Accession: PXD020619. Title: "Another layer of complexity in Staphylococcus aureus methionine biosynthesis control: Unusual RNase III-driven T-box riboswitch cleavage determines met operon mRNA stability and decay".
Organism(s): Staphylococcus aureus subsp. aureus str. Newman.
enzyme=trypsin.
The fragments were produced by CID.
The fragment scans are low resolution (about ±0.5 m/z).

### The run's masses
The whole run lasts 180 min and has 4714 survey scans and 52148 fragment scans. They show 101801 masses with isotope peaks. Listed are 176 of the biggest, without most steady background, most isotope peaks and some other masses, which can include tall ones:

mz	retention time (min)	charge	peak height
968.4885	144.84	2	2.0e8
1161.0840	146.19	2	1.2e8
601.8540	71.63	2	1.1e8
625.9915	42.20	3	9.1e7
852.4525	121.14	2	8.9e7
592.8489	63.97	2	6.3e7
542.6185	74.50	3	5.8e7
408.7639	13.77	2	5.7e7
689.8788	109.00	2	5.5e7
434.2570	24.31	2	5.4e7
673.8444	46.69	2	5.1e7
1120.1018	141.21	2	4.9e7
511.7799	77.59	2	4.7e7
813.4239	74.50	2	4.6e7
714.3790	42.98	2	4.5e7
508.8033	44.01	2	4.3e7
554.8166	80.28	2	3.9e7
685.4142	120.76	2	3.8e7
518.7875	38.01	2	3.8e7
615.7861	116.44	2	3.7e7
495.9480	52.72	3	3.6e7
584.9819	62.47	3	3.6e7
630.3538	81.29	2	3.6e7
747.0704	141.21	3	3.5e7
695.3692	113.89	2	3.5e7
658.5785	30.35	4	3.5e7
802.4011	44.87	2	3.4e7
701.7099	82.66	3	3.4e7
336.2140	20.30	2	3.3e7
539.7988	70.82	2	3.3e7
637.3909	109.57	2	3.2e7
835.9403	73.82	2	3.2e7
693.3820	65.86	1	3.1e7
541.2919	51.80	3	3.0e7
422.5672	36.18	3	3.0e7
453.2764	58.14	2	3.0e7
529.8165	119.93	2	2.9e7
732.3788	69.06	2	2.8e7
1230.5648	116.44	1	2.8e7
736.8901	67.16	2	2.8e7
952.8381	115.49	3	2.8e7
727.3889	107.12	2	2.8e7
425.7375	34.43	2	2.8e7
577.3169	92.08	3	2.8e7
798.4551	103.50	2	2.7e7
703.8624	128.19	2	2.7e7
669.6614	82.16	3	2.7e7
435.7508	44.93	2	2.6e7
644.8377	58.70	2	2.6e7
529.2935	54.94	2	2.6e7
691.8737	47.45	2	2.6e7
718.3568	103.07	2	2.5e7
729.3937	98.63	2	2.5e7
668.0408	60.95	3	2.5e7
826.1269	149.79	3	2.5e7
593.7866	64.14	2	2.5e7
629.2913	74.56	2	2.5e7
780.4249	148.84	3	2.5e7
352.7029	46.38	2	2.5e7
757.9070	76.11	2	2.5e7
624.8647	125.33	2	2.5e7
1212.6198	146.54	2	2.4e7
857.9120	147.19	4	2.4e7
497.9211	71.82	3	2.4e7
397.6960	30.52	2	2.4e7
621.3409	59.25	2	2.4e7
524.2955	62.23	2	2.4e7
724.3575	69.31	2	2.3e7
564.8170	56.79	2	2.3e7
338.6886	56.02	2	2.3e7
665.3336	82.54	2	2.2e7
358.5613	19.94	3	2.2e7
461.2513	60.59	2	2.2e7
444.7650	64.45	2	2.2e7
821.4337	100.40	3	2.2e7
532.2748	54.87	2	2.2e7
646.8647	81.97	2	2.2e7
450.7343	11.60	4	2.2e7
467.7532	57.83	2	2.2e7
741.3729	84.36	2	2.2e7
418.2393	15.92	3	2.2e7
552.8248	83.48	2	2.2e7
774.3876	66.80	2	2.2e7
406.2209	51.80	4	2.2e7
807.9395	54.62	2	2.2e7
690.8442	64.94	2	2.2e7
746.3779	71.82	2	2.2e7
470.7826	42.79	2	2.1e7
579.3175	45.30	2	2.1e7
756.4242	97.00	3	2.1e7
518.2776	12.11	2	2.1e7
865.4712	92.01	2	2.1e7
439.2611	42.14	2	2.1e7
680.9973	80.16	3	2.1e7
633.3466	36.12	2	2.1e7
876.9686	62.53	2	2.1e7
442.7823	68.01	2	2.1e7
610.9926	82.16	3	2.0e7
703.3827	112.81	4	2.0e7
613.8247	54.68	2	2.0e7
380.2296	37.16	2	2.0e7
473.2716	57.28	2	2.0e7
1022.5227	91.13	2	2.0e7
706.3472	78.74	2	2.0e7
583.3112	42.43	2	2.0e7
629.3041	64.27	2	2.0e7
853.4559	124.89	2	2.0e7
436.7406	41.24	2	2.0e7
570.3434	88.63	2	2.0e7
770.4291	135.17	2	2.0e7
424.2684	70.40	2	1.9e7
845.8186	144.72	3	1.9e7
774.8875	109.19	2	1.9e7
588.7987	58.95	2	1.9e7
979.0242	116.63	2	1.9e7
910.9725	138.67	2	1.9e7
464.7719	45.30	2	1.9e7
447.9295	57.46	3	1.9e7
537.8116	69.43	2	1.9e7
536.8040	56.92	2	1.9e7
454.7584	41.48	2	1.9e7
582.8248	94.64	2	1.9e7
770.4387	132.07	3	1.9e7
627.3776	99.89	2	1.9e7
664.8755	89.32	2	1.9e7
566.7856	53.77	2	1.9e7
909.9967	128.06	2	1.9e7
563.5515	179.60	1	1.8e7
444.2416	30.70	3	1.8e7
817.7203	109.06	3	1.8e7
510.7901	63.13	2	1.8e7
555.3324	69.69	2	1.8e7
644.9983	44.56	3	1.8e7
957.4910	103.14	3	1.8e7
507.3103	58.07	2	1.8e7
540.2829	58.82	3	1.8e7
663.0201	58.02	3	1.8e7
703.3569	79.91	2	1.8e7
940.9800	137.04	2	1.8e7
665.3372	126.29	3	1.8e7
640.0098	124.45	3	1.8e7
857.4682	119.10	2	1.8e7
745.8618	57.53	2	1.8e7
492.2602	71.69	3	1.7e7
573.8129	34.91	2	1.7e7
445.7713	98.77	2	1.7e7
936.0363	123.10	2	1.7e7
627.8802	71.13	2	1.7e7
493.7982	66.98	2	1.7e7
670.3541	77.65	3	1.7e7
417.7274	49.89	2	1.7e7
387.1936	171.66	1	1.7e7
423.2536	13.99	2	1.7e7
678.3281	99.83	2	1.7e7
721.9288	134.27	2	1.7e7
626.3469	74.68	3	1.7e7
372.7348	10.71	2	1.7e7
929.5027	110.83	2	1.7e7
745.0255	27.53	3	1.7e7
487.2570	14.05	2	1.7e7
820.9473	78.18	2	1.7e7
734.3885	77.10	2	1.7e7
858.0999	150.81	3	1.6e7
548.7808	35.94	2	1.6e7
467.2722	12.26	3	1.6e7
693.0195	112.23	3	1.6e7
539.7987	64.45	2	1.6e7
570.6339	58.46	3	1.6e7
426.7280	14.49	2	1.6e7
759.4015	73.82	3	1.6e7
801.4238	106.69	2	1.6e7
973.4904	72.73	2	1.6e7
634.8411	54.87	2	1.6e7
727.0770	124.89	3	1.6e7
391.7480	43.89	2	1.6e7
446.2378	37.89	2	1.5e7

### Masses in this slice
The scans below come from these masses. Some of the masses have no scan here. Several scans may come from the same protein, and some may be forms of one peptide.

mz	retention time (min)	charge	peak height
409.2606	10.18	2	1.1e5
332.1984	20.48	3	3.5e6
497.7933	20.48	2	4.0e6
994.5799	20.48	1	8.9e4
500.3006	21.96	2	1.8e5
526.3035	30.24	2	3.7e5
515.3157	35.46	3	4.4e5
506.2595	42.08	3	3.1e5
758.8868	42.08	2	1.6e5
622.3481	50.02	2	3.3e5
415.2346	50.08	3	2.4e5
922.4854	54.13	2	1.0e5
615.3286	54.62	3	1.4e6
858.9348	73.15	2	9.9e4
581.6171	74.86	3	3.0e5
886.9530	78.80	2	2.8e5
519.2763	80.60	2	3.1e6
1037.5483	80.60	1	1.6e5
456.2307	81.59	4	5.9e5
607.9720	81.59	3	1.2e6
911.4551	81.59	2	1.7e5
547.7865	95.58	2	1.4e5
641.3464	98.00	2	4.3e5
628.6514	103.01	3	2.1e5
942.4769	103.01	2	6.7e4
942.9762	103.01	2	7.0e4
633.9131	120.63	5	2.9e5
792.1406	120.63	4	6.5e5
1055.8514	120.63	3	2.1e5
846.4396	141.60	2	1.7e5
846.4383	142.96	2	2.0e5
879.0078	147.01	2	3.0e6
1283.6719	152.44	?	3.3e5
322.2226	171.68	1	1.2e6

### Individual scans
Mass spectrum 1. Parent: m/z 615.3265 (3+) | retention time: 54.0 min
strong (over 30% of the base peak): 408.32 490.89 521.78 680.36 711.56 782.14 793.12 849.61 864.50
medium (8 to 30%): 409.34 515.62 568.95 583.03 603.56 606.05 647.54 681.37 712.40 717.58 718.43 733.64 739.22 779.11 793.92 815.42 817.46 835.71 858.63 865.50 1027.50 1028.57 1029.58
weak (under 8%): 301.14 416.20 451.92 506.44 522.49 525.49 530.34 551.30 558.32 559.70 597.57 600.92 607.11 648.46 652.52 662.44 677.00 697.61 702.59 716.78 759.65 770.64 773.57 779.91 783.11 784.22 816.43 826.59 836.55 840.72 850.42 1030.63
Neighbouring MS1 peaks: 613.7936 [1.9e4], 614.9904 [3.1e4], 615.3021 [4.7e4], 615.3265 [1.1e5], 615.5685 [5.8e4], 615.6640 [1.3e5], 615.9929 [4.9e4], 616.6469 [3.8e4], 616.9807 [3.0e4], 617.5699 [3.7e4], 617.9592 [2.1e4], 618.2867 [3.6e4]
Fragment annotation: y17-H2O 2+ (793.12), y18-H2O 2+ (849.61), y8 2+ (408.32), b11 2+ (515.62), y8 (815.42), b18 2+ (835.71), y18 2+ (858.63), y5 (530.34), y8 isotope (816.43), y9 2+ (451.92), b8 (770.64), b5 (525.49), y4 (416.20), y15 2+ (716.78)
Peptide candidates:
  KIAVLTSGGDSPGMNAAVR (prob. 99%)
Protein: ATP-dependent 6-phosphofructokinase (pfkA, A6QHN3)

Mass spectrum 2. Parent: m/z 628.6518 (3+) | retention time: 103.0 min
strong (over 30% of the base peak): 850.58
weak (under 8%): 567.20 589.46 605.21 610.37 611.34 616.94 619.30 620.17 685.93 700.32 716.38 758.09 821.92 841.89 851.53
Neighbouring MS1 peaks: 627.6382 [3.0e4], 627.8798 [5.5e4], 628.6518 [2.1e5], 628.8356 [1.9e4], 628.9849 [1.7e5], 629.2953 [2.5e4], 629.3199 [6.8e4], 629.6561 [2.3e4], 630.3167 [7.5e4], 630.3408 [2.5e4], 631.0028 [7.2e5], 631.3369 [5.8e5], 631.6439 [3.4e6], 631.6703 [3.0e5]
Fragment annotation: y15 2+ (850.58), y13 2+ (758.09), y14 2+ (821.92)
Peptide candidates:
  AIGQDATVSLFDEFDKK (prob. 90%)
Protein: Iron compound ABC transporter, iron compound-binding protein (NWMN_2185, A0A0H3KA04)

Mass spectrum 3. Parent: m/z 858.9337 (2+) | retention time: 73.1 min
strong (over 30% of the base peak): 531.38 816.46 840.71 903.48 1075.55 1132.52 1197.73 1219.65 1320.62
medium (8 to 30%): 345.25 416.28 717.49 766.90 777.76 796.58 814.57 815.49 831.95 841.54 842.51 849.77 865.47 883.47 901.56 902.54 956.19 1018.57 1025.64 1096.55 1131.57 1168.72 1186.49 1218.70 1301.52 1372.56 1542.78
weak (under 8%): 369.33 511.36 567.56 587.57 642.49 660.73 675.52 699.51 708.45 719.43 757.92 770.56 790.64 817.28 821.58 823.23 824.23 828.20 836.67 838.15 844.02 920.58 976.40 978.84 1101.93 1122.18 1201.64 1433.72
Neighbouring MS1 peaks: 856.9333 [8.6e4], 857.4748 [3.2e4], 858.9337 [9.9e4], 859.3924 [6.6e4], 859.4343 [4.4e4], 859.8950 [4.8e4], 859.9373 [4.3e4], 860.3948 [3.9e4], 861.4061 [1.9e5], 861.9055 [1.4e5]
Fragment annotation: y8 (816.46), y12 (1132.52), y13 (1219.65), y14 (1320.62), y9 (903.48), y5 (531.38), y11 (1075.55), b10 (901.56), b9 (814.57), b13 (1186.49), y15 2+ (717.49), prec-H2O 2+ (849.77), b10-H2O (883.47), y16 2+ (766.90), y10 (1018.57), y4 (416.28), b10 isotope (902.54), y3 (345.25), b17 (1542.78), b15 (1372.56), b13-H2O (1168.72), b9-H2O (796.58), b14 (1301.52), y15-H2O 2+ (708.45), y16-H2O 2+ (757.92), b7 (642.49), y13-H2O (1201.64), y8 isotope (817.28), y15 (1433.72), a4 (369.33), y7 (719.43), b8 (699.51)
Peptide candidates:
  IAVLTSGGDSPGMN[Deamidated]AAVR (prob. 99%)
Protein: ATP-dependent 6-phosphofructokinase (pfkA, A6QHN3)

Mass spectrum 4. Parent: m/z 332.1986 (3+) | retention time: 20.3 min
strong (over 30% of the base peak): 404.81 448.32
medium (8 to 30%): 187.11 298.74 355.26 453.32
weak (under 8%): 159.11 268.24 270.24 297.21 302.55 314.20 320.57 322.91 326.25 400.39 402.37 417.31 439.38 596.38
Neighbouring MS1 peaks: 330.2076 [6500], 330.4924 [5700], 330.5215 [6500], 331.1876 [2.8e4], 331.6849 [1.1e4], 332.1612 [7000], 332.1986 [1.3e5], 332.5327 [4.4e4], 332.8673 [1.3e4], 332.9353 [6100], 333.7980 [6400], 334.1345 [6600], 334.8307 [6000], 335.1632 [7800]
Fragment annotation: y7 2+ (404.81), y8 2+ (448.32), y6 2+ (355.26), b2 (187.11), y5 2+ (298.74), a2 (159.11), y8-H2O 2+ (439.38), prec-H2O 3+ (326.25), b3-H2O (268.24), y5 (596.38)
Peptide candidates:
  VSVLGHVQR (prob. 99%)
Protein: ATP-dependent 6-phosphofructokinase (pfkA, A6QHN3)

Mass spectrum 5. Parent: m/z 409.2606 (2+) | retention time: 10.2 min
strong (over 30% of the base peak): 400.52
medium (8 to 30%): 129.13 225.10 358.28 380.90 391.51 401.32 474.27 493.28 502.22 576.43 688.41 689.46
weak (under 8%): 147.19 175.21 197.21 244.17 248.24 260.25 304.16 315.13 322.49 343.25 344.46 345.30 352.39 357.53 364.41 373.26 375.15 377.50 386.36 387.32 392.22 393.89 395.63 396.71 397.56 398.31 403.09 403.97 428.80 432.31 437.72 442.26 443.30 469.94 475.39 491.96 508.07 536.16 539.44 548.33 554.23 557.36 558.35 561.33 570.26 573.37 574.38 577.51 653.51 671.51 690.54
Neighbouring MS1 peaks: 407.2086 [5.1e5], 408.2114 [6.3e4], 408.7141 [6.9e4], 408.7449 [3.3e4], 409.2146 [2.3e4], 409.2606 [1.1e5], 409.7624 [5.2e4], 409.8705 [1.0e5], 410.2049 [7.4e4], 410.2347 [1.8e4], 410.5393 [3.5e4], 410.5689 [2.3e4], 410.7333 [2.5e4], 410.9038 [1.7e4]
Fragment annotation: prec-H2O 2+ (400.52), y6 (689.46), y5 (576.43), y1-H2O (129.13), b2-NH3 (225.10), y3-H2O (343.25), y1 (147.19), y6 isotope (690.54), y5 isotope (577.51), b6-H2O (653.51), y2 (248.24)
Peptide candidates:
  KLSQLTK (prob. 50%)
  AGKTSLLK (prob. 20%)
  QITSKIK (prob. 10%)
More than one peptide fits the precursor and some of the fragments.

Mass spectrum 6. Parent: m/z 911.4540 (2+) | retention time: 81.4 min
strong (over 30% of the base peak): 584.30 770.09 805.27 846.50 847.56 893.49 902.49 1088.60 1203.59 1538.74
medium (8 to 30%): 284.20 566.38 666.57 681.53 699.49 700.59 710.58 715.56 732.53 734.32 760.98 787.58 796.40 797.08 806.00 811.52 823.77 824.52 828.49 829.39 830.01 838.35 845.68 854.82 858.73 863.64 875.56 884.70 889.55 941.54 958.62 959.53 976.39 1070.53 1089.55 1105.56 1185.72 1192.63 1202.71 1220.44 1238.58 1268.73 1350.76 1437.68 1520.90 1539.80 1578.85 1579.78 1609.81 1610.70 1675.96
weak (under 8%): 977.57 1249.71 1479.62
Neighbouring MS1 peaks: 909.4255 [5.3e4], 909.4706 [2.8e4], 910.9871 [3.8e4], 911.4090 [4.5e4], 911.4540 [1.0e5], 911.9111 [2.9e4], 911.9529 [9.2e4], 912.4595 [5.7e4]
Fragment annotation: prec-H2O 2+ (902.49), y13 (1538.74), y7 (846.50), y5 (584.30), y9 (1088.60), y10 (1203.59), y13 2+ or b14 2+ (770.09), y14 2+ (805.27), y13 isotope (1539.80), b11 (1238.58), y12 (1437.68), y6 (699.49), y8 (959.53), y11 (1350.76), y13-H2O 2+ or b14-H2O 2+ (760.98), b9 (976.39), y9-H2O (1070.53), y7-H2O (828.49), b10-H2O (1105.56), y9 isotope (1089.55), y5-H2O (566.38), y14 (1609.81), b7 (734.32), y14 isotope (1610.70), b15 (1675.96), y2 or b3 (284.20), y8-H2O (941.54), y6 isotope (700.59), b9 isotope (977.57)
Peptide candidates:
  IVATSFDEIFDGKDHK (prob. 99%)
Protein: ATP-dependent 6-phosphofructokinase (pfkA, A6QHN3)

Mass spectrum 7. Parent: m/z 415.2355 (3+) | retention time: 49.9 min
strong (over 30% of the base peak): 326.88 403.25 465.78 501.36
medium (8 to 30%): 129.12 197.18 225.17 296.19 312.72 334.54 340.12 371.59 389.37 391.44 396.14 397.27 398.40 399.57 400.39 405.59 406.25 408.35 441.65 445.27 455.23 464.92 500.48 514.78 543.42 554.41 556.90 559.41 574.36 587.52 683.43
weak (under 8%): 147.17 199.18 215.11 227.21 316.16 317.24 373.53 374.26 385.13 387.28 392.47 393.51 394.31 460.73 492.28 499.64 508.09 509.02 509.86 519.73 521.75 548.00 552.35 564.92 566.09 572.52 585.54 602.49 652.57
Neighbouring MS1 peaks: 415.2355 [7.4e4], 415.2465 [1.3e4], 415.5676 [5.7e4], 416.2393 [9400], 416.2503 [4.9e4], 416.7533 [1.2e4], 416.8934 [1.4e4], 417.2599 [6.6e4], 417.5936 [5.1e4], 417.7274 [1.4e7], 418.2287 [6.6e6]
Fragment annotation: y9 2+ (501.36), y8 2+ (465.78), b6-H2O 2+ (326.88), y7 2+ (408.35), b7-H2O 2+ (391.44), y5 (574.36), b2-H2O (225.17), y4 (445.27), b3-H2O (296.19), y1-H2O (129.12), y3 (317.24), y1 (147.17)
Peptide candidates:
  EIADKIEQGIK (prob. 99%)
Protein: ATP-dependent 6-phosphofructokinase (pfkA, A6QHN3)

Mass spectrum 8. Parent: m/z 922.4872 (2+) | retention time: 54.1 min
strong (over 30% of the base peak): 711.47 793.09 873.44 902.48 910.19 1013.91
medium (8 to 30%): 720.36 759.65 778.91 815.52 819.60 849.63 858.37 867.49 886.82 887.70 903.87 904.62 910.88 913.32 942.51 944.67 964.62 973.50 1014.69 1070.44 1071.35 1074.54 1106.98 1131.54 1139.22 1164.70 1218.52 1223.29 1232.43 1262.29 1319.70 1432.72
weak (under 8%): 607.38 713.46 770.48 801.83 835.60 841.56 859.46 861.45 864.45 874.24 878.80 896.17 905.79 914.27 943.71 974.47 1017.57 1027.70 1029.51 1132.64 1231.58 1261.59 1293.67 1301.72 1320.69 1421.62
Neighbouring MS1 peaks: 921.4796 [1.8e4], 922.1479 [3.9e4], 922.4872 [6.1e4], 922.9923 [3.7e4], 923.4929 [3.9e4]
Fragment annotation: y17-H2O 2+ (793.09), y9 (902.48), y14 (1319.70), y13 (1218.52), y12 (1131.54), y15 (1432.72), y8 (815.52), y18-H2O 2+ (849.63), b10 (942.51), prec-H2O 2+ (913.32), y11 (1074.54), y17 2+ (801.83), y10 (1017.57), y14-H2O (1301.72), b8 (770.48), y14 isotope (1320.69), y12 isotope (1132.64), b11 (1029.51), b7 (713.46)
Peptide candidates:
  KIAVLTSGGDSPGMNAAVR (prob. 99%)
Protein: ATP-dependent 6-phosphofructokinase (pfkA, A6QHN3)

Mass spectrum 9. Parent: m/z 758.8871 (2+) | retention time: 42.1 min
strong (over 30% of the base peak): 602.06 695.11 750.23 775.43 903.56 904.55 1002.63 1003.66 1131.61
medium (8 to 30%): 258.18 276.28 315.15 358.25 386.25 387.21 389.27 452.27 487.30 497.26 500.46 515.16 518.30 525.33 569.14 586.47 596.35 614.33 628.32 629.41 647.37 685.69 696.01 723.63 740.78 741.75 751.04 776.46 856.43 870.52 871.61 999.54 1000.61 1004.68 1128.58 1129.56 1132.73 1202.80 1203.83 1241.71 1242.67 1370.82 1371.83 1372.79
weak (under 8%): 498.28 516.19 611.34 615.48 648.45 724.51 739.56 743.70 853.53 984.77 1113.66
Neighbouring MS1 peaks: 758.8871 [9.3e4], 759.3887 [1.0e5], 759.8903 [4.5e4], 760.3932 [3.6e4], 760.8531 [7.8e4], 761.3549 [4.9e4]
Fragment annotation: y7 (903.56), y8 (1002.63), y11 2+ (695.11), prec-H2O 2+ (750.23), y9 (1131.61), y10 2+ (602.06), y8 isotope (1003.66), y6 (775.43), y7 isotope (904.55), b10 (1128.58), b6 (614.33), b5 (515.16), y9 isotope (1132.73), y10 (1202.80), y5 (647.37), y4 (518.30), b9 (999.54), y12 2+ (723.63), b11 (1241.71), b3 (315.15), b10 isotope (1129.56), y3 (389.27), b12 or y11-H2O (1370.82), b5-H2O (497.26), b6-H2O (596.35), y10 isotope (1203.83), b8 (870.52), b4 (386.25), y6 isotope (776.46), y2-H2O (258.18), b9 isotope (1000.61), b9 2+ or y4-H2O (500.46), y2 (276.28), a5 (487.30), a4 (358.25), y7 2+ (452.27), y8-H2O (984.77), b5 isotope (516.19), b8-NH3 (853.53), y9-H2O (1113.66), b6 isotope (615.48), y5 isotope (648.45)
Peptide candidates:
  AGWAEVKQEEIEK (prob. 99%)
Protein: Iron compound ABC transporter, iron compound-binding protein (NWMN_2185, A0A0H3KA04)

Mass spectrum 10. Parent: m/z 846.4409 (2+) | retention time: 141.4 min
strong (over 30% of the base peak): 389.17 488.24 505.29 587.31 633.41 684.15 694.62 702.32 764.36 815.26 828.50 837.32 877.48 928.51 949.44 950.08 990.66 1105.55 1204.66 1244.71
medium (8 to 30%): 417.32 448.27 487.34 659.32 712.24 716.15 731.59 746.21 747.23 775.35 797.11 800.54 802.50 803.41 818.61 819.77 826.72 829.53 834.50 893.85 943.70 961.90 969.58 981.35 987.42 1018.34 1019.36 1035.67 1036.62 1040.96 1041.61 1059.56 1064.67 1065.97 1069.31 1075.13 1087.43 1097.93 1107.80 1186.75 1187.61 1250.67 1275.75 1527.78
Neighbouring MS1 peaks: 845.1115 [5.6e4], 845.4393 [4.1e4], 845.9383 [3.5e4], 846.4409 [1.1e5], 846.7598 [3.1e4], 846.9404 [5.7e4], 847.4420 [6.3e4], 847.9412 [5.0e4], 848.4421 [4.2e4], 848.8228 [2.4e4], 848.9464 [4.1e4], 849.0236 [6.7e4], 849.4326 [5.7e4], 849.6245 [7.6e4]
Fragment annotation: y10 (1105.55), y7 (764.36), b9 (928.51), b7 (702.32), b5 (488.24), y8 (877.48), y5 (505.29), b6 (587.31), y11 (1204.66), prec-H2O 2+ (837.32), y9 (990.66), y6 (633.41), b12 (1244.71), y12 (1275.75), b10 (1059.56), b11 (1187.61), b10-H2O (1041.61), b4 (417.32), b15-H2O (1527.78), y4 (448.27)
Peptide candidates:
  [Delta:H(2)C(2)]-LGGYAVDLLMQGETAK (prob. 90%)
Protein: ATP-dependent 6-phosphofructokinase (pfkA, A6QHN3)

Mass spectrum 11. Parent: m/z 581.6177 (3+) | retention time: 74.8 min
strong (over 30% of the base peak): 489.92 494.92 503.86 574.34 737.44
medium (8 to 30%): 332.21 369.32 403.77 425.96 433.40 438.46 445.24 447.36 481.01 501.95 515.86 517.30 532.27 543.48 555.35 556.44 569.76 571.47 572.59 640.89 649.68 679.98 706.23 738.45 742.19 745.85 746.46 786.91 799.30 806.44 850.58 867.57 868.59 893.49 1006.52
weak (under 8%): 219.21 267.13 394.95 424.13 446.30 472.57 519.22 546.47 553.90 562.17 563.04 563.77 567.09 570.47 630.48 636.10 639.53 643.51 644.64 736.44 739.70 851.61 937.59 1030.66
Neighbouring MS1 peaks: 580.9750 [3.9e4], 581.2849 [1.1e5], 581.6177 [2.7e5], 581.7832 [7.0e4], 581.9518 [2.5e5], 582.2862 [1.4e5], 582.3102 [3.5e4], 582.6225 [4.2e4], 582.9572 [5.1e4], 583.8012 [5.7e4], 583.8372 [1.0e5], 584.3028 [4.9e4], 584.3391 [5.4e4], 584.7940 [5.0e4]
Fragment annotation: y6 (737.44), b8-H2O 2+ or b12 3+ (494.92), y5 (574.34), b8 2+ (503.86), y4 (445.24), y6 isotope (738.45), b13 2+ (799.30), y12 2+ (745.85), b12 2+ (742.19), b10-H2O 2+ (640.89), b10 2+ (649.68), b11 2+ (706.23), y7 (850.58), b7-H2O 2+ (438.46), b8 (1006.52), y13 3+ (543.48), y6 2+ (369.32), y7 2+ (425.96), b6 (806.44), y3 (332.21), b6 2+ (403.77), b7 (893.49), b7 2+ (447.36), y4 isotope (446.30), y7 isotope (851.61), b5 (643.51), y8 (937.59)
Peptide candidates:
  DHKFDYSLYELANK (prob. 99%)
Protein: ATP-dependent 6-phosphofructokinase (pfkA, A6QHN3)

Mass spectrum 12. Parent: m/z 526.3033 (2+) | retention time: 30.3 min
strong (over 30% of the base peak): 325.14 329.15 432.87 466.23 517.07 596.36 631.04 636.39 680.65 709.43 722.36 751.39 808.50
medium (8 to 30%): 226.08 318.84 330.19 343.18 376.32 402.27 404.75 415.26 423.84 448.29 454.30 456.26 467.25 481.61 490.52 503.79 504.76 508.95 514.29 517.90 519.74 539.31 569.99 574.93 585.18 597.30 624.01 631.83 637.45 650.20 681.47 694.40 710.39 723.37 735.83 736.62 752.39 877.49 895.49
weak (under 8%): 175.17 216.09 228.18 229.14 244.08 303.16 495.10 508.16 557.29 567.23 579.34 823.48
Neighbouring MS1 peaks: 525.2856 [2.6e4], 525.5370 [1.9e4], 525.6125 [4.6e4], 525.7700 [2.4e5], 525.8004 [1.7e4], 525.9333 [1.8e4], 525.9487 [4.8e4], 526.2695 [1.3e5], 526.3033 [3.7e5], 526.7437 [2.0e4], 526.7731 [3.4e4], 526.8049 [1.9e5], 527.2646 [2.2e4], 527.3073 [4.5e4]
Relative to scan 4, this peptide measures about 57.02 Da heavier. Recurring here: that scan's y5, y7 2+ and y8 2+. Moved by the same mass: that scan's b2 to 244.08.
Fragment annotation: y5 (596.36), y6 (709.43), prec-H2O 2+ (517.07), b3-H2O (325.14), y7 (808.50), y4 (539.31), b2-H2O (226.08), y6 isotope (710.39), y8 2+ (448.29), y8 (895.49), b3 (343.18), y7 2+ (404.75), y3 (402.27), b8 (877.49), b4 (456.26), y5 isotope (597.30), b2 (244.08), y5-NH3 (579.34), y1 (175.17), y2 (303.16), a2 (216.09)
Peptide candidates:
  [Carbamidomethyl]-VSVLGHVQR (prob. 60%)
Protein: ATP-dependent 6-phosphofructokinase (pfkA, A6QHN3), if the peptide is right

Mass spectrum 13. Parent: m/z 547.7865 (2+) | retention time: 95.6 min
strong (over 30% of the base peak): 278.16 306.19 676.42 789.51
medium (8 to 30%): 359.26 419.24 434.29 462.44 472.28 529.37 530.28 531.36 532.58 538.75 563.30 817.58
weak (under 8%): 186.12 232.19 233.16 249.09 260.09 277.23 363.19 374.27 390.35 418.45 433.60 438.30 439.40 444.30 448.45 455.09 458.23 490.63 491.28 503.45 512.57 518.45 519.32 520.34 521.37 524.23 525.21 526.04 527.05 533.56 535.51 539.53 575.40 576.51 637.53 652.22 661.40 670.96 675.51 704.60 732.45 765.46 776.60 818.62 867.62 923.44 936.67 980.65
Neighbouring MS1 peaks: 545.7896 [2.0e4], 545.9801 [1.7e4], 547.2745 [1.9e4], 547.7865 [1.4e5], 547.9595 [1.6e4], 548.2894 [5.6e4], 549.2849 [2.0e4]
Fragment annotation: y7 (789.51), y6 (676.42), b2 (306.19), a2 (278.16), b3 (419.24), y5 (563.30), prec-H2O 2+ (538.75), y4 (434.29), b5 (661.40), y3 (363.19), b6 (732.45), y2 (232.19)
Peptide candidates:
  [Carbamidomethyl]-TFIIEAMGR (prob. 85%)
Protein: ATP-dependent 6-phosphofructokinase (pfkA, A6QHN3)

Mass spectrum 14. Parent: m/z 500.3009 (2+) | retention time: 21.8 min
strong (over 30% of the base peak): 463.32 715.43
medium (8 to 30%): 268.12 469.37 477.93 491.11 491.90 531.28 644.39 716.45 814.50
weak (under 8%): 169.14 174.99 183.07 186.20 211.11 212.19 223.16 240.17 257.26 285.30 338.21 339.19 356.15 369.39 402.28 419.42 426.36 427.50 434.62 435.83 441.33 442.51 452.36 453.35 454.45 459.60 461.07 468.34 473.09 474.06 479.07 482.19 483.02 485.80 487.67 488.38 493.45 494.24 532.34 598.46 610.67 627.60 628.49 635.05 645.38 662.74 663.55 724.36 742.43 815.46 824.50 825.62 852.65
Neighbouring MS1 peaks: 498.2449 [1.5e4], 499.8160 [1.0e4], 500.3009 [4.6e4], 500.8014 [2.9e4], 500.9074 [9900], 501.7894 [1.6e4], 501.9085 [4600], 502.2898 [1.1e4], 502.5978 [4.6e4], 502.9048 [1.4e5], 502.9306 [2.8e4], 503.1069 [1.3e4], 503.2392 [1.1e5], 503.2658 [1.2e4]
Fragment annotation: y6 (715.43), prec-H2O 2+ (491.11), y5 (644.39), y6 isotope (716.45), y7 (814.50), y4 (531.28), b2-NH3 (268.12), b4 (469.37), y3 (402.28), b1 (186.20), b3-H2O (338.21), b4-NH3 (452.36), b7 (825.62), b5 (598.46), a2 (257.26), y7 isotope (815.46), y5 isotope (645.38), y4 isotope (532.34), b2 (285.30), b4-NH3 isotope (453.35)
Peptide candidates:
  [Carbamidomethyl]-KVAIENLR (prob. 60%)
  K[Carbamidomethyl]VAIENLR (prob. 30%)
The site of the modification is ambiguous.
Protein: ATP-dependent 6-phosphofructokinase (pfkA, A6QHN3)

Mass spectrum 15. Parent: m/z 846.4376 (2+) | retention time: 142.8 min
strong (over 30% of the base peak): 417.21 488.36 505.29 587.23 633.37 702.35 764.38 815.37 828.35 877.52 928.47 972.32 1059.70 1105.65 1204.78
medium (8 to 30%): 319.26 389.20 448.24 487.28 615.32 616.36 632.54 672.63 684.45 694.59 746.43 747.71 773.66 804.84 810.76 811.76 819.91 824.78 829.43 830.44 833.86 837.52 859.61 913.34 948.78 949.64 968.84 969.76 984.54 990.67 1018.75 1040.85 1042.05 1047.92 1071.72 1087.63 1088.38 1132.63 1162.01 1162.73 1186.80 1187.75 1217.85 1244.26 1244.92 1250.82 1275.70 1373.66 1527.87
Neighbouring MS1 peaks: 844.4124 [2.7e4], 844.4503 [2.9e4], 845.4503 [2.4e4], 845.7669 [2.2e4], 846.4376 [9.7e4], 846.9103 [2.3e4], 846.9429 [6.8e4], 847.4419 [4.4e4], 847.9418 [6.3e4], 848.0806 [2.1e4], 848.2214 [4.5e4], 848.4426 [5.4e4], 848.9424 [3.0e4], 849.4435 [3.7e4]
Same precursor as scan 10. Shared peaks include scan 10's y5, y6, y7, y8, y9, y10, y11 and y12.
Fragment annotation: y7 (764.38), y10 (1105.65), b9 (928.47), b8 (815.37), b7 (702.35), y8 (877.52), b5 (488.36), y11 (1204.78), y5 (505.29), b6 (587.23), b4 (417.21), y6 (633.37), b10 (1059.70), prec-H2O 2+ (837.52), y12 (1275.70), y9 (990.67), b11 (1187.75), y7-H2O (746.43), a4 (389.20), y10-H2O (1087.63), b13 (1373.66), y6-H2O (615.32), b15-H2O (1527.87), b7-H2O (684.45), y3 (319.26), y4 (448.24)
Peptide candidates:
  [Delta:H(2)C(2)]-LGGYAVDLLMQGETAK (prob. 90%)
Protein: ATP-dependent 6-phosphofructokinase (pfkA, A6QHN3)

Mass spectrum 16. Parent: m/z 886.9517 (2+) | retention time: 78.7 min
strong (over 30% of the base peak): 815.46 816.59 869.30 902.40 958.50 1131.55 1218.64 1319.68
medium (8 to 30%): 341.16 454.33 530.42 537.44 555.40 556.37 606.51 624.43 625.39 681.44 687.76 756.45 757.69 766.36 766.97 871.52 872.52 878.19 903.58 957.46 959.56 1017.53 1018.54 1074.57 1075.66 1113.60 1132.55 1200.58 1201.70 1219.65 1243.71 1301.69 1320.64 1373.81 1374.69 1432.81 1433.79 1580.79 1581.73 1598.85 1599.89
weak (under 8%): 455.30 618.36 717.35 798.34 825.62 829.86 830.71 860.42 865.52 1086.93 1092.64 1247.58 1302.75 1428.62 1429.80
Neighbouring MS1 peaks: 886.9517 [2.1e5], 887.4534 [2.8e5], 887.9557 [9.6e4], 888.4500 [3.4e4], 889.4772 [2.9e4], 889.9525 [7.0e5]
Relative to scan 3, the neutral mass is about 56.04 Da heavier. Shifted by that mass: scan 3's b15 to 1428.62, b17 to 1598.85, y10 to 1074.57 (y11 here), y11 to 1131.55 (y12 here).
Fragment annotation: y8 (815.46), b10 (958.50), y12 (1131.55), y9 (902.40), y8 isotope (816.59), y13 (1218.64), y14 (1319.68), y12 isotope (1132.55), b10 isotope (959.56), y11 (1074.57), y14 isotope (1320.64), b9 (871.52), b4 (454.33), y9 isotope (903.58), b6-H2O (624.43), prec-H2O 2+ (878.19), y16 2+ (766.36), y5 (530.42), y13 isotope (1219.65), y10 (1017.53), b8 (756.45), b3 (341.16), b5 (555.40), b17 isotope (1599.89), b5-H2O (537.44), b17 (1598.85), y12-H2O (1113.60), y15 (1432.81), b7-H2O (681.44), y15 isotope (1433.79), b9 isotope (872.52), y14-H2O (1301.69), y13-H2O (1200.58), b6-H2O isotope (625.39), b13 (1243.71), b17-H2O isotope (1581.73), b17-H2O (1580.79), b4 isotope (455.30), b15 isotope (1429.80), y8-NH3 (798.34), b15 (1428.62), y14-H2O isotope (1302.75)
Peptide candidates:
  [Carbamidomethyl]-IAVLTSGGDSPGMNAAVR (prob. 75%)
Protein: ATP-dependent 6-phosphofructokinase (pfkA, A6QHN3), if the peptide is right

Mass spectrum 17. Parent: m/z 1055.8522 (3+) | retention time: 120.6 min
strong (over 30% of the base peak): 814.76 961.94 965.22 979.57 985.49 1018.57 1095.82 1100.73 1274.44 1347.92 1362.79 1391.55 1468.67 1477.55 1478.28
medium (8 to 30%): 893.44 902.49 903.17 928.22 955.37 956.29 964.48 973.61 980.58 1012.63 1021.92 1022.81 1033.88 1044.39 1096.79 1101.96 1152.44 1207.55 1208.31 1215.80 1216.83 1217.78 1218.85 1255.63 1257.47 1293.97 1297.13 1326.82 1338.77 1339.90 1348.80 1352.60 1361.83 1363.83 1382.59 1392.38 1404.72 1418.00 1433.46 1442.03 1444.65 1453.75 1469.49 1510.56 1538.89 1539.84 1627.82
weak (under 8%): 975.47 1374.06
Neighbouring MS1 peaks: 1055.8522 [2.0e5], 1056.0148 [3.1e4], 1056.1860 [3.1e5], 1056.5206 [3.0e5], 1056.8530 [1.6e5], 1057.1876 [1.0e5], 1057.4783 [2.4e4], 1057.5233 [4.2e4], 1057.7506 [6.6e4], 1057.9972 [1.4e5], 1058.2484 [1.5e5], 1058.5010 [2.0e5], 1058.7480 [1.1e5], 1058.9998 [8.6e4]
Fragment annotation: y25 3+ (985.49), y25 2+ (1477.55), y23 2+ (1391.55), y22 2+ (1347.92), y13 2+ (814.76), y24 3+ (961.94), y26 3+ (1018.57), y9 (1100.73), y21 2+ (1274.44), y11 (1362.79), y18 2+ (1095.82), b18 2+ (1033.88), y16 2+ (964.48), y24 2+ (1442.03), y11 isotope (1363.83), b14 (1538.89), y10 (1215.80), b14 isotope (1539.84), b26 2+ (1510.56), b24 2+ (1418.00), y19 2+ (1152.44), y13 (1627.82)
Peptide candidates:
  IVATSFDEIFDGKDHKFDYSLYELANK (prob. 99%)
Protein: ATP-dependent 6-phosphofructokinase (pfkA, A6QHN3)

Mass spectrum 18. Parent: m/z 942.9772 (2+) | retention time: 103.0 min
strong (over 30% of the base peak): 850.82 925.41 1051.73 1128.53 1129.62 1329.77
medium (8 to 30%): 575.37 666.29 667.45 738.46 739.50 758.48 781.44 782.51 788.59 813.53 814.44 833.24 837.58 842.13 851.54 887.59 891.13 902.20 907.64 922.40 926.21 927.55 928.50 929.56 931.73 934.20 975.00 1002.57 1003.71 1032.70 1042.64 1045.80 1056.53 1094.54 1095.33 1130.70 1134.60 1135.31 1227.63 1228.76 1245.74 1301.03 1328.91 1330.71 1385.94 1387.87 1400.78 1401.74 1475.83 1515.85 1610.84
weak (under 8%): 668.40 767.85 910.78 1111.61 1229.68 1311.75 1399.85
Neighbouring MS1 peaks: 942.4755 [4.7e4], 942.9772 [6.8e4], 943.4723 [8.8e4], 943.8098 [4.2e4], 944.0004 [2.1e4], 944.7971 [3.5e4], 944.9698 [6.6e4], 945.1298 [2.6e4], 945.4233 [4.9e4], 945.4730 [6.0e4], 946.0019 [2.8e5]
Fragment annotation: y9 (1128.53), y9 isotope (1129.62), y15 2+ (850.82), b13-H2O (1329.77), y11 (1328.91), y6 (781.44), y7 (928.50), y5 (666.29), y10 (1227.63), b8-H2O (738.46), b13-H2O isotope (1330.71), y9-NH3 (1111.61), y12 (1399.85), y11-NH3 (1311.75)
Peptide candidates:
  AIGQDATVSLFDEFDKK at M+1 (prob. 98%)
Protein: Iron compound ABC transporter, iron compound-binding protein (NWMN_2185, A0A0H3KA04)

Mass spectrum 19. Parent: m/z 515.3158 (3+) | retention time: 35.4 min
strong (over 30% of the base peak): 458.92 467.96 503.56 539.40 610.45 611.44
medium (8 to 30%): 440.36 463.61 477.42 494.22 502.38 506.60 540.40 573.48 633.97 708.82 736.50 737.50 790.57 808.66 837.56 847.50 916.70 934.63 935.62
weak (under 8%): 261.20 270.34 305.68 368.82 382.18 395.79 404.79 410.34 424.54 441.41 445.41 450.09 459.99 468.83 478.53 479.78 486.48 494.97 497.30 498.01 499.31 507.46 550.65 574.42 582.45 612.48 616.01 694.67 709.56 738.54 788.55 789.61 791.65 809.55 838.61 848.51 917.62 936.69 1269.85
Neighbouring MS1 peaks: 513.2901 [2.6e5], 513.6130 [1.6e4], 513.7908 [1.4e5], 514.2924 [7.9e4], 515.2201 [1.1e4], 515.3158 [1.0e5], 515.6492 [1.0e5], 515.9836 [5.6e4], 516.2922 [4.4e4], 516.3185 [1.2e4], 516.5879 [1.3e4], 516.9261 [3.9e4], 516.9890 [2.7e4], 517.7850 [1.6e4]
Fragment annotation: b6 (610.45), y9 2+ (467.96), b5 (539.40), y10 2+ (503.56), y9-H2O 2+ (458.92), b6 isotope (611.44), y5 (502.38), y6 (573.48), b9-H2O 2+ (477.42), y9 (934.63), y7 (736.50), b4 (440.36), b5 isotope (540.40), b8-H2O (790.57), y8 (837.56), b8 (808.66), y14 3+ (463.61), y7 isotope (737.50), y9 isotope (935.62), y7 2+ (368.82), y6 isotope (574.42), y8-H2O 2+ (410.34), b8-H2O isotope (791.65), b9 2+ (486.48), y8 isotope (838.61), y4 (445.41), b8 isotope (809.55), b8 2+ (404.79), b4 isotope (441.41), b13 (1269.85), a6 (582.45), y14 2+ (694.67)
Peptide candidates:
  RIAVVAPTYAGGLKK (prob. 99%)
Protein: Iron compound ABC transporter, iron compound-binding protein (NWMN_2185, A0A0H3KA04)

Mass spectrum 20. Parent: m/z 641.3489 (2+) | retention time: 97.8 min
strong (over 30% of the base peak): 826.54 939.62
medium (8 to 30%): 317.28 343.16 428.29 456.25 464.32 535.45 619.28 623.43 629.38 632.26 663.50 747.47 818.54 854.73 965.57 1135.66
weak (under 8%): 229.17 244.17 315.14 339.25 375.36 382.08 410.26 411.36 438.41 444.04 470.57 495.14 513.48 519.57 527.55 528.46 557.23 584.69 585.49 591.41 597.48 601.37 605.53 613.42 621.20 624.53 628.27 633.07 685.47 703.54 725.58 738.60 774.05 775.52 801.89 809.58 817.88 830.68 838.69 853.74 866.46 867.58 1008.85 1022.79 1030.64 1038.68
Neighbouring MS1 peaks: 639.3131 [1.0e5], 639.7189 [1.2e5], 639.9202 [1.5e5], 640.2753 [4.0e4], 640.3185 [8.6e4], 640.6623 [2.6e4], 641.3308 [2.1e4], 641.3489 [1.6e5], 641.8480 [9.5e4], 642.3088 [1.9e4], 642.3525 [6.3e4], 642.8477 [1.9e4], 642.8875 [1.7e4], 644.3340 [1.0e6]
Fragment annotation: y7 (826.54), y8 (939.62), y6 (663.50), b5 (456.25), b11 (1135.66), b6 (619.28), b9 (965.57), prec-H2O 2+ (632.26), y4 (464.32), y5 (535.45), y3 (317.28), b8 (818.54), b4 (343.16), a5 (428.29), b7 (747.47), y9 (1038.68), b3 (244.17), a4 (315.14), b6-H2O (601.37), b5-H2O (438.41), a6 (591.41), y7-NH3 (809.58)
Peptide candidates:
  GGEVLYQAFGLK (prob. 99%)
Protein: Iron compound ABC transporter, iron compound-binding protein (NWMN_2185, A0A0H3KA04)

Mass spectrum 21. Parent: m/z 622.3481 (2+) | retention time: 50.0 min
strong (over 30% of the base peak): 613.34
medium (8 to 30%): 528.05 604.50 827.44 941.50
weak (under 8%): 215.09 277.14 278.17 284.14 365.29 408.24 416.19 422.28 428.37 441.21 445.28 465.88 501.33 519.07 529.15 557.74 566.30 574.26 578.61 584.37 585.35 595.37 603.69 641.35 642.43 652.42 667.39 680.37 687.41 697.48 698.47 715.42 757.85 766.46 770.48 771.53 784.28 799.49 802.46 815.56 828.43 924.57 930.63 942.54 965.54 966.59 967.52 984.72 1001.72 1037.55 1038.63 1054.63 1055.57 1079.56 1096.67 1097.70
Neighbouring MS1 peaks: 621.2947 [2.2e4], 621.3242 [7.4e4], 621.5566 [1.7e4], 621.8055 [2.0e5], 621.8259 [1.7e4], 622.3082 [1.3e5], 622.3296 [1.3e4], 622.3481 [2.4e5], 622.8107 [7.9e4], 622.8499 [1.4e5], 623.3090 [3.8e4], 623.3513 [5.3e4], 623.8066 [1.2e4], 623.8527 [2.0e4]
The same neutral mass as scan 7, in a different charge state and at about the same time. Shared peaks include scan 7's y4, y5, y7 2+ and y9 2+.
Fragment annotation: prec-H2O 2+ (613.34), y9 2+ (501.33), y6 (687.41), y9 (1001.72), b9-H2O (966.59), y7 (815.56), y5 (574.26), y8 (930.63), y4 (445.28), y7 2+ (408.24)
Peptide candidates:
  EIADKIEQGIK (prob. 99%)
Protein: ATP-dependent 6-phosphofructokinase (pfkA, A6QHN3)

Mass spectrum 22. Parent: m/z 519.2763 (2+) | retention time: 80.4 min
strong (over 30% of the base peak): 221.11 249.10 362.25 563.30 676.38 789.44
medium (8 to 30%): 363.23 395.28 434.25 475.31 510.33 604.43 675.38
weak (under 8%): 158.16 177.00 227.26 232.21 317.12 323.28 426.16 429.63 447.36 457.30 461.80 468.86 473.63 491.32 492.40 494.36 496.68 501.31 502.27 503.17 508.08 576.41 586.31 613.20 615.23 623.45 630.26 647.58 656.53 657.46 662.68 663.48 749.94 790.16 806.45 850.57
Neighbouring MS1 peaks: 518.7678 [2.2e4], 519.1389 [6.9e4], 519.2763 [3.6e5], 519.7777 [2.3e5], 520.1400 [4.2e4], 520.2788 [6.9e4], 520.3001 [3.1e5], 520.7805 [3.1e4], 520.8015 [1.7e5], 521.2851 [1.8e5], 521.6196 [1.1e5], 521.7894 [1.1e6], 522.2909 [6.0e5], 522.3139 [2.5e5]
Relative to scan 13, the neutral mass is about 57.02 Da lighter. The peaks in common include that scan's y2, y3, y4, y5, y6 and y7. Shifted by that mass: that scan's b2 to 249.10, b3 to 362.25, b5 to 604.43, b6 to 675.38.
Fragment annotation: y7 (789.44), y6 (676.38), y5 (563.30), b2 (249.10), a2 (221.11), b3 (362.25), y4 (434.25), b4 (475.31), prec-H2O 2+ (510.33), y3 (363.23), b6 (675.38), b5 (604.43), y7 2+ (395.28), y2 (232.21), b7 (806.45), a4 (447.36), b5-H2O (586.31), b6-H2O (657.46), y8 2+ (468.86)
Peptide candidates:
  TFIIEAMGR (prob. 99%)
Protein: ATP-dependent 6-phosphofructokinase (pfkA, A6QHN3)

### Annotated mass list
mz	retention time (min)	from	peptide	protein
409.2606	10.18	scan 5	KLSQLTK (uncertain)	-
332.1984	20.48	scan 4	VSVLGHVQR	pfkA
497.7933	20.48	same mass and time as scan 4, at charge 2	VSVLGHVQR	pfkA
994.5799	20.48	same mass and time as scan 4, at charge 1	VSVLGHVQR	pfkA
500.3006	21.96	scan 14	[Carbamidomethyl]-KVAIENLR (site uncertain)	pfkA
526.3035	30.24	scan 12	[Carbamidomethyl]-VSVLGHVQR (uncertain)	pfkA, if the peptide is right
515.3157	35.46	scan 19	RIAVVAPTYAGGLKK	Iron compound ABC transporter, iron compound-binding protein (A0A0H3KA04)
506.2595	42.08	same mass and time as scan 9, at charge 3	AGWAEVKQEEIEK	Iron compound ABC transporter, iron compound-binding protein (A0A0H3KA04)
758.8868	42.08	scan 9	AGWAEVKQEEIEK	Iron compound ABC transporter, iron compound-binding protein (A0A0H3KA04)
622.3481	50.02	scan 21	EIADKIEQGIK	pfkA
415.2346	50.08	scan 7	EIADKIEQGIK	pfkA
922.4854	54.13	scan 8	KIAVLTSGGDSPGMNAAVR	pfkA
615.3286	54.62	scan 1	KIAVLTSGGDSPGMNAAVR	pfkA
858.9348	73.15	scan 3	IAVLTSGGDSPGMN[Deamidated]AAVR	pfkA
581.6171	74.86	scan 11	DHKFDYSLYELANK	pfkA
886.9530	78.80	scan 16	[Carbamidomethyl]-IAVLTSGGDSPGMNAAVR (uncertain)	pfkA, if the peptide is right
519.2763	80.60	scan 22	TFIIEAMGR	pfkA
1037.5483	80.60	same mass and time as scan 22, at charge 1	TFIIEAMGR	pfkA
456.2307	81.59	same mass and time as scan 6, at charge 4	IVATSFDEIFDGKDHK	pfkA
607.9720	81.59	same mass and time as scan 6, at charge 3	IVATSFDEIFDGKDHK	pfkA
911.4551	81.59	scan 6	IVATSFDEIFDGKDHK	pfkA
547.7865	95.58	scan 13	[Carbamidomethyl]-TFIIEAMGR	pfkA
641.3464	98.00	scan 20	GGEVLYQAFGLK	Iron compound ABC transporter, iron compound-binding protein (A0A0H3KA04)
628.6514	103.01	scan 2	AIGQDATVSLFDEFDKK	Iron compound ABC transporter, iron compound-binding protein (A0A0H3KA04)
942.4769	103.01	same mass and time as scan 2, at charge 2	AIGQDATVSLFDEFDKK	Iron compound ABC transporter, iron compound-binding protein (A0A0H3KA04)
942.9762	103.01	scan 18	AIGQDATVSLFDEFDKK at M+1	Iron compound ABC transporter, iron compound-binding protein (A0A0H3KA04)
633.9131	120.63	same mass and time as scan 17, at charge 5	IVATSFDEIFDGKDHKFDYSLYELANK	pfkA
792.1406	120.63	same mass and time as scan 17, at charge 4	IVATSFDEIFDGKDHKFDYSLYELANK	pfkA
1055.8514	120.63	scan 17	IVATSFDEIFDGKDHKFDYSLYELANK	pfkA
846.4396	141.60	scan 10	[Delta:H(2)C(2)]-LGGYAVDLLMQGETAK	pfkA
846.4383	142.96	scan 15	[Delta:H(2)C(2)]-LGGYAVDLLMQGETAK	pfkA
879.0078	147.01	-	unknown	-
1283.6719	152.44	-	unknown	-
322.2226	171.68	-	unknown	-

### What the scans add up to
- Scans 1, 3, 4, 6, 7, 8, 10, 11, 13, 14, 15, 17, 21 and 22: 10 peptides of ATP-dependent 6-phosphofructokinase (pfkA, A6QHN3). These scans cover residues 3-21, 83-90, 165-173, 202-212, 246-254, 269-284 and 293-319 of its 322 residues. Scans 12 and 16 may belong here too.
- Scans 2, 9, 18, 19 and 20: 4 peptides of Iron compound ABC transporter, iron compound-binding protein (NWMN_2185, A0A0H3KA04). These scans cover residues 49-63, 173-189, 200-211 and 223-235 of its 302 residues.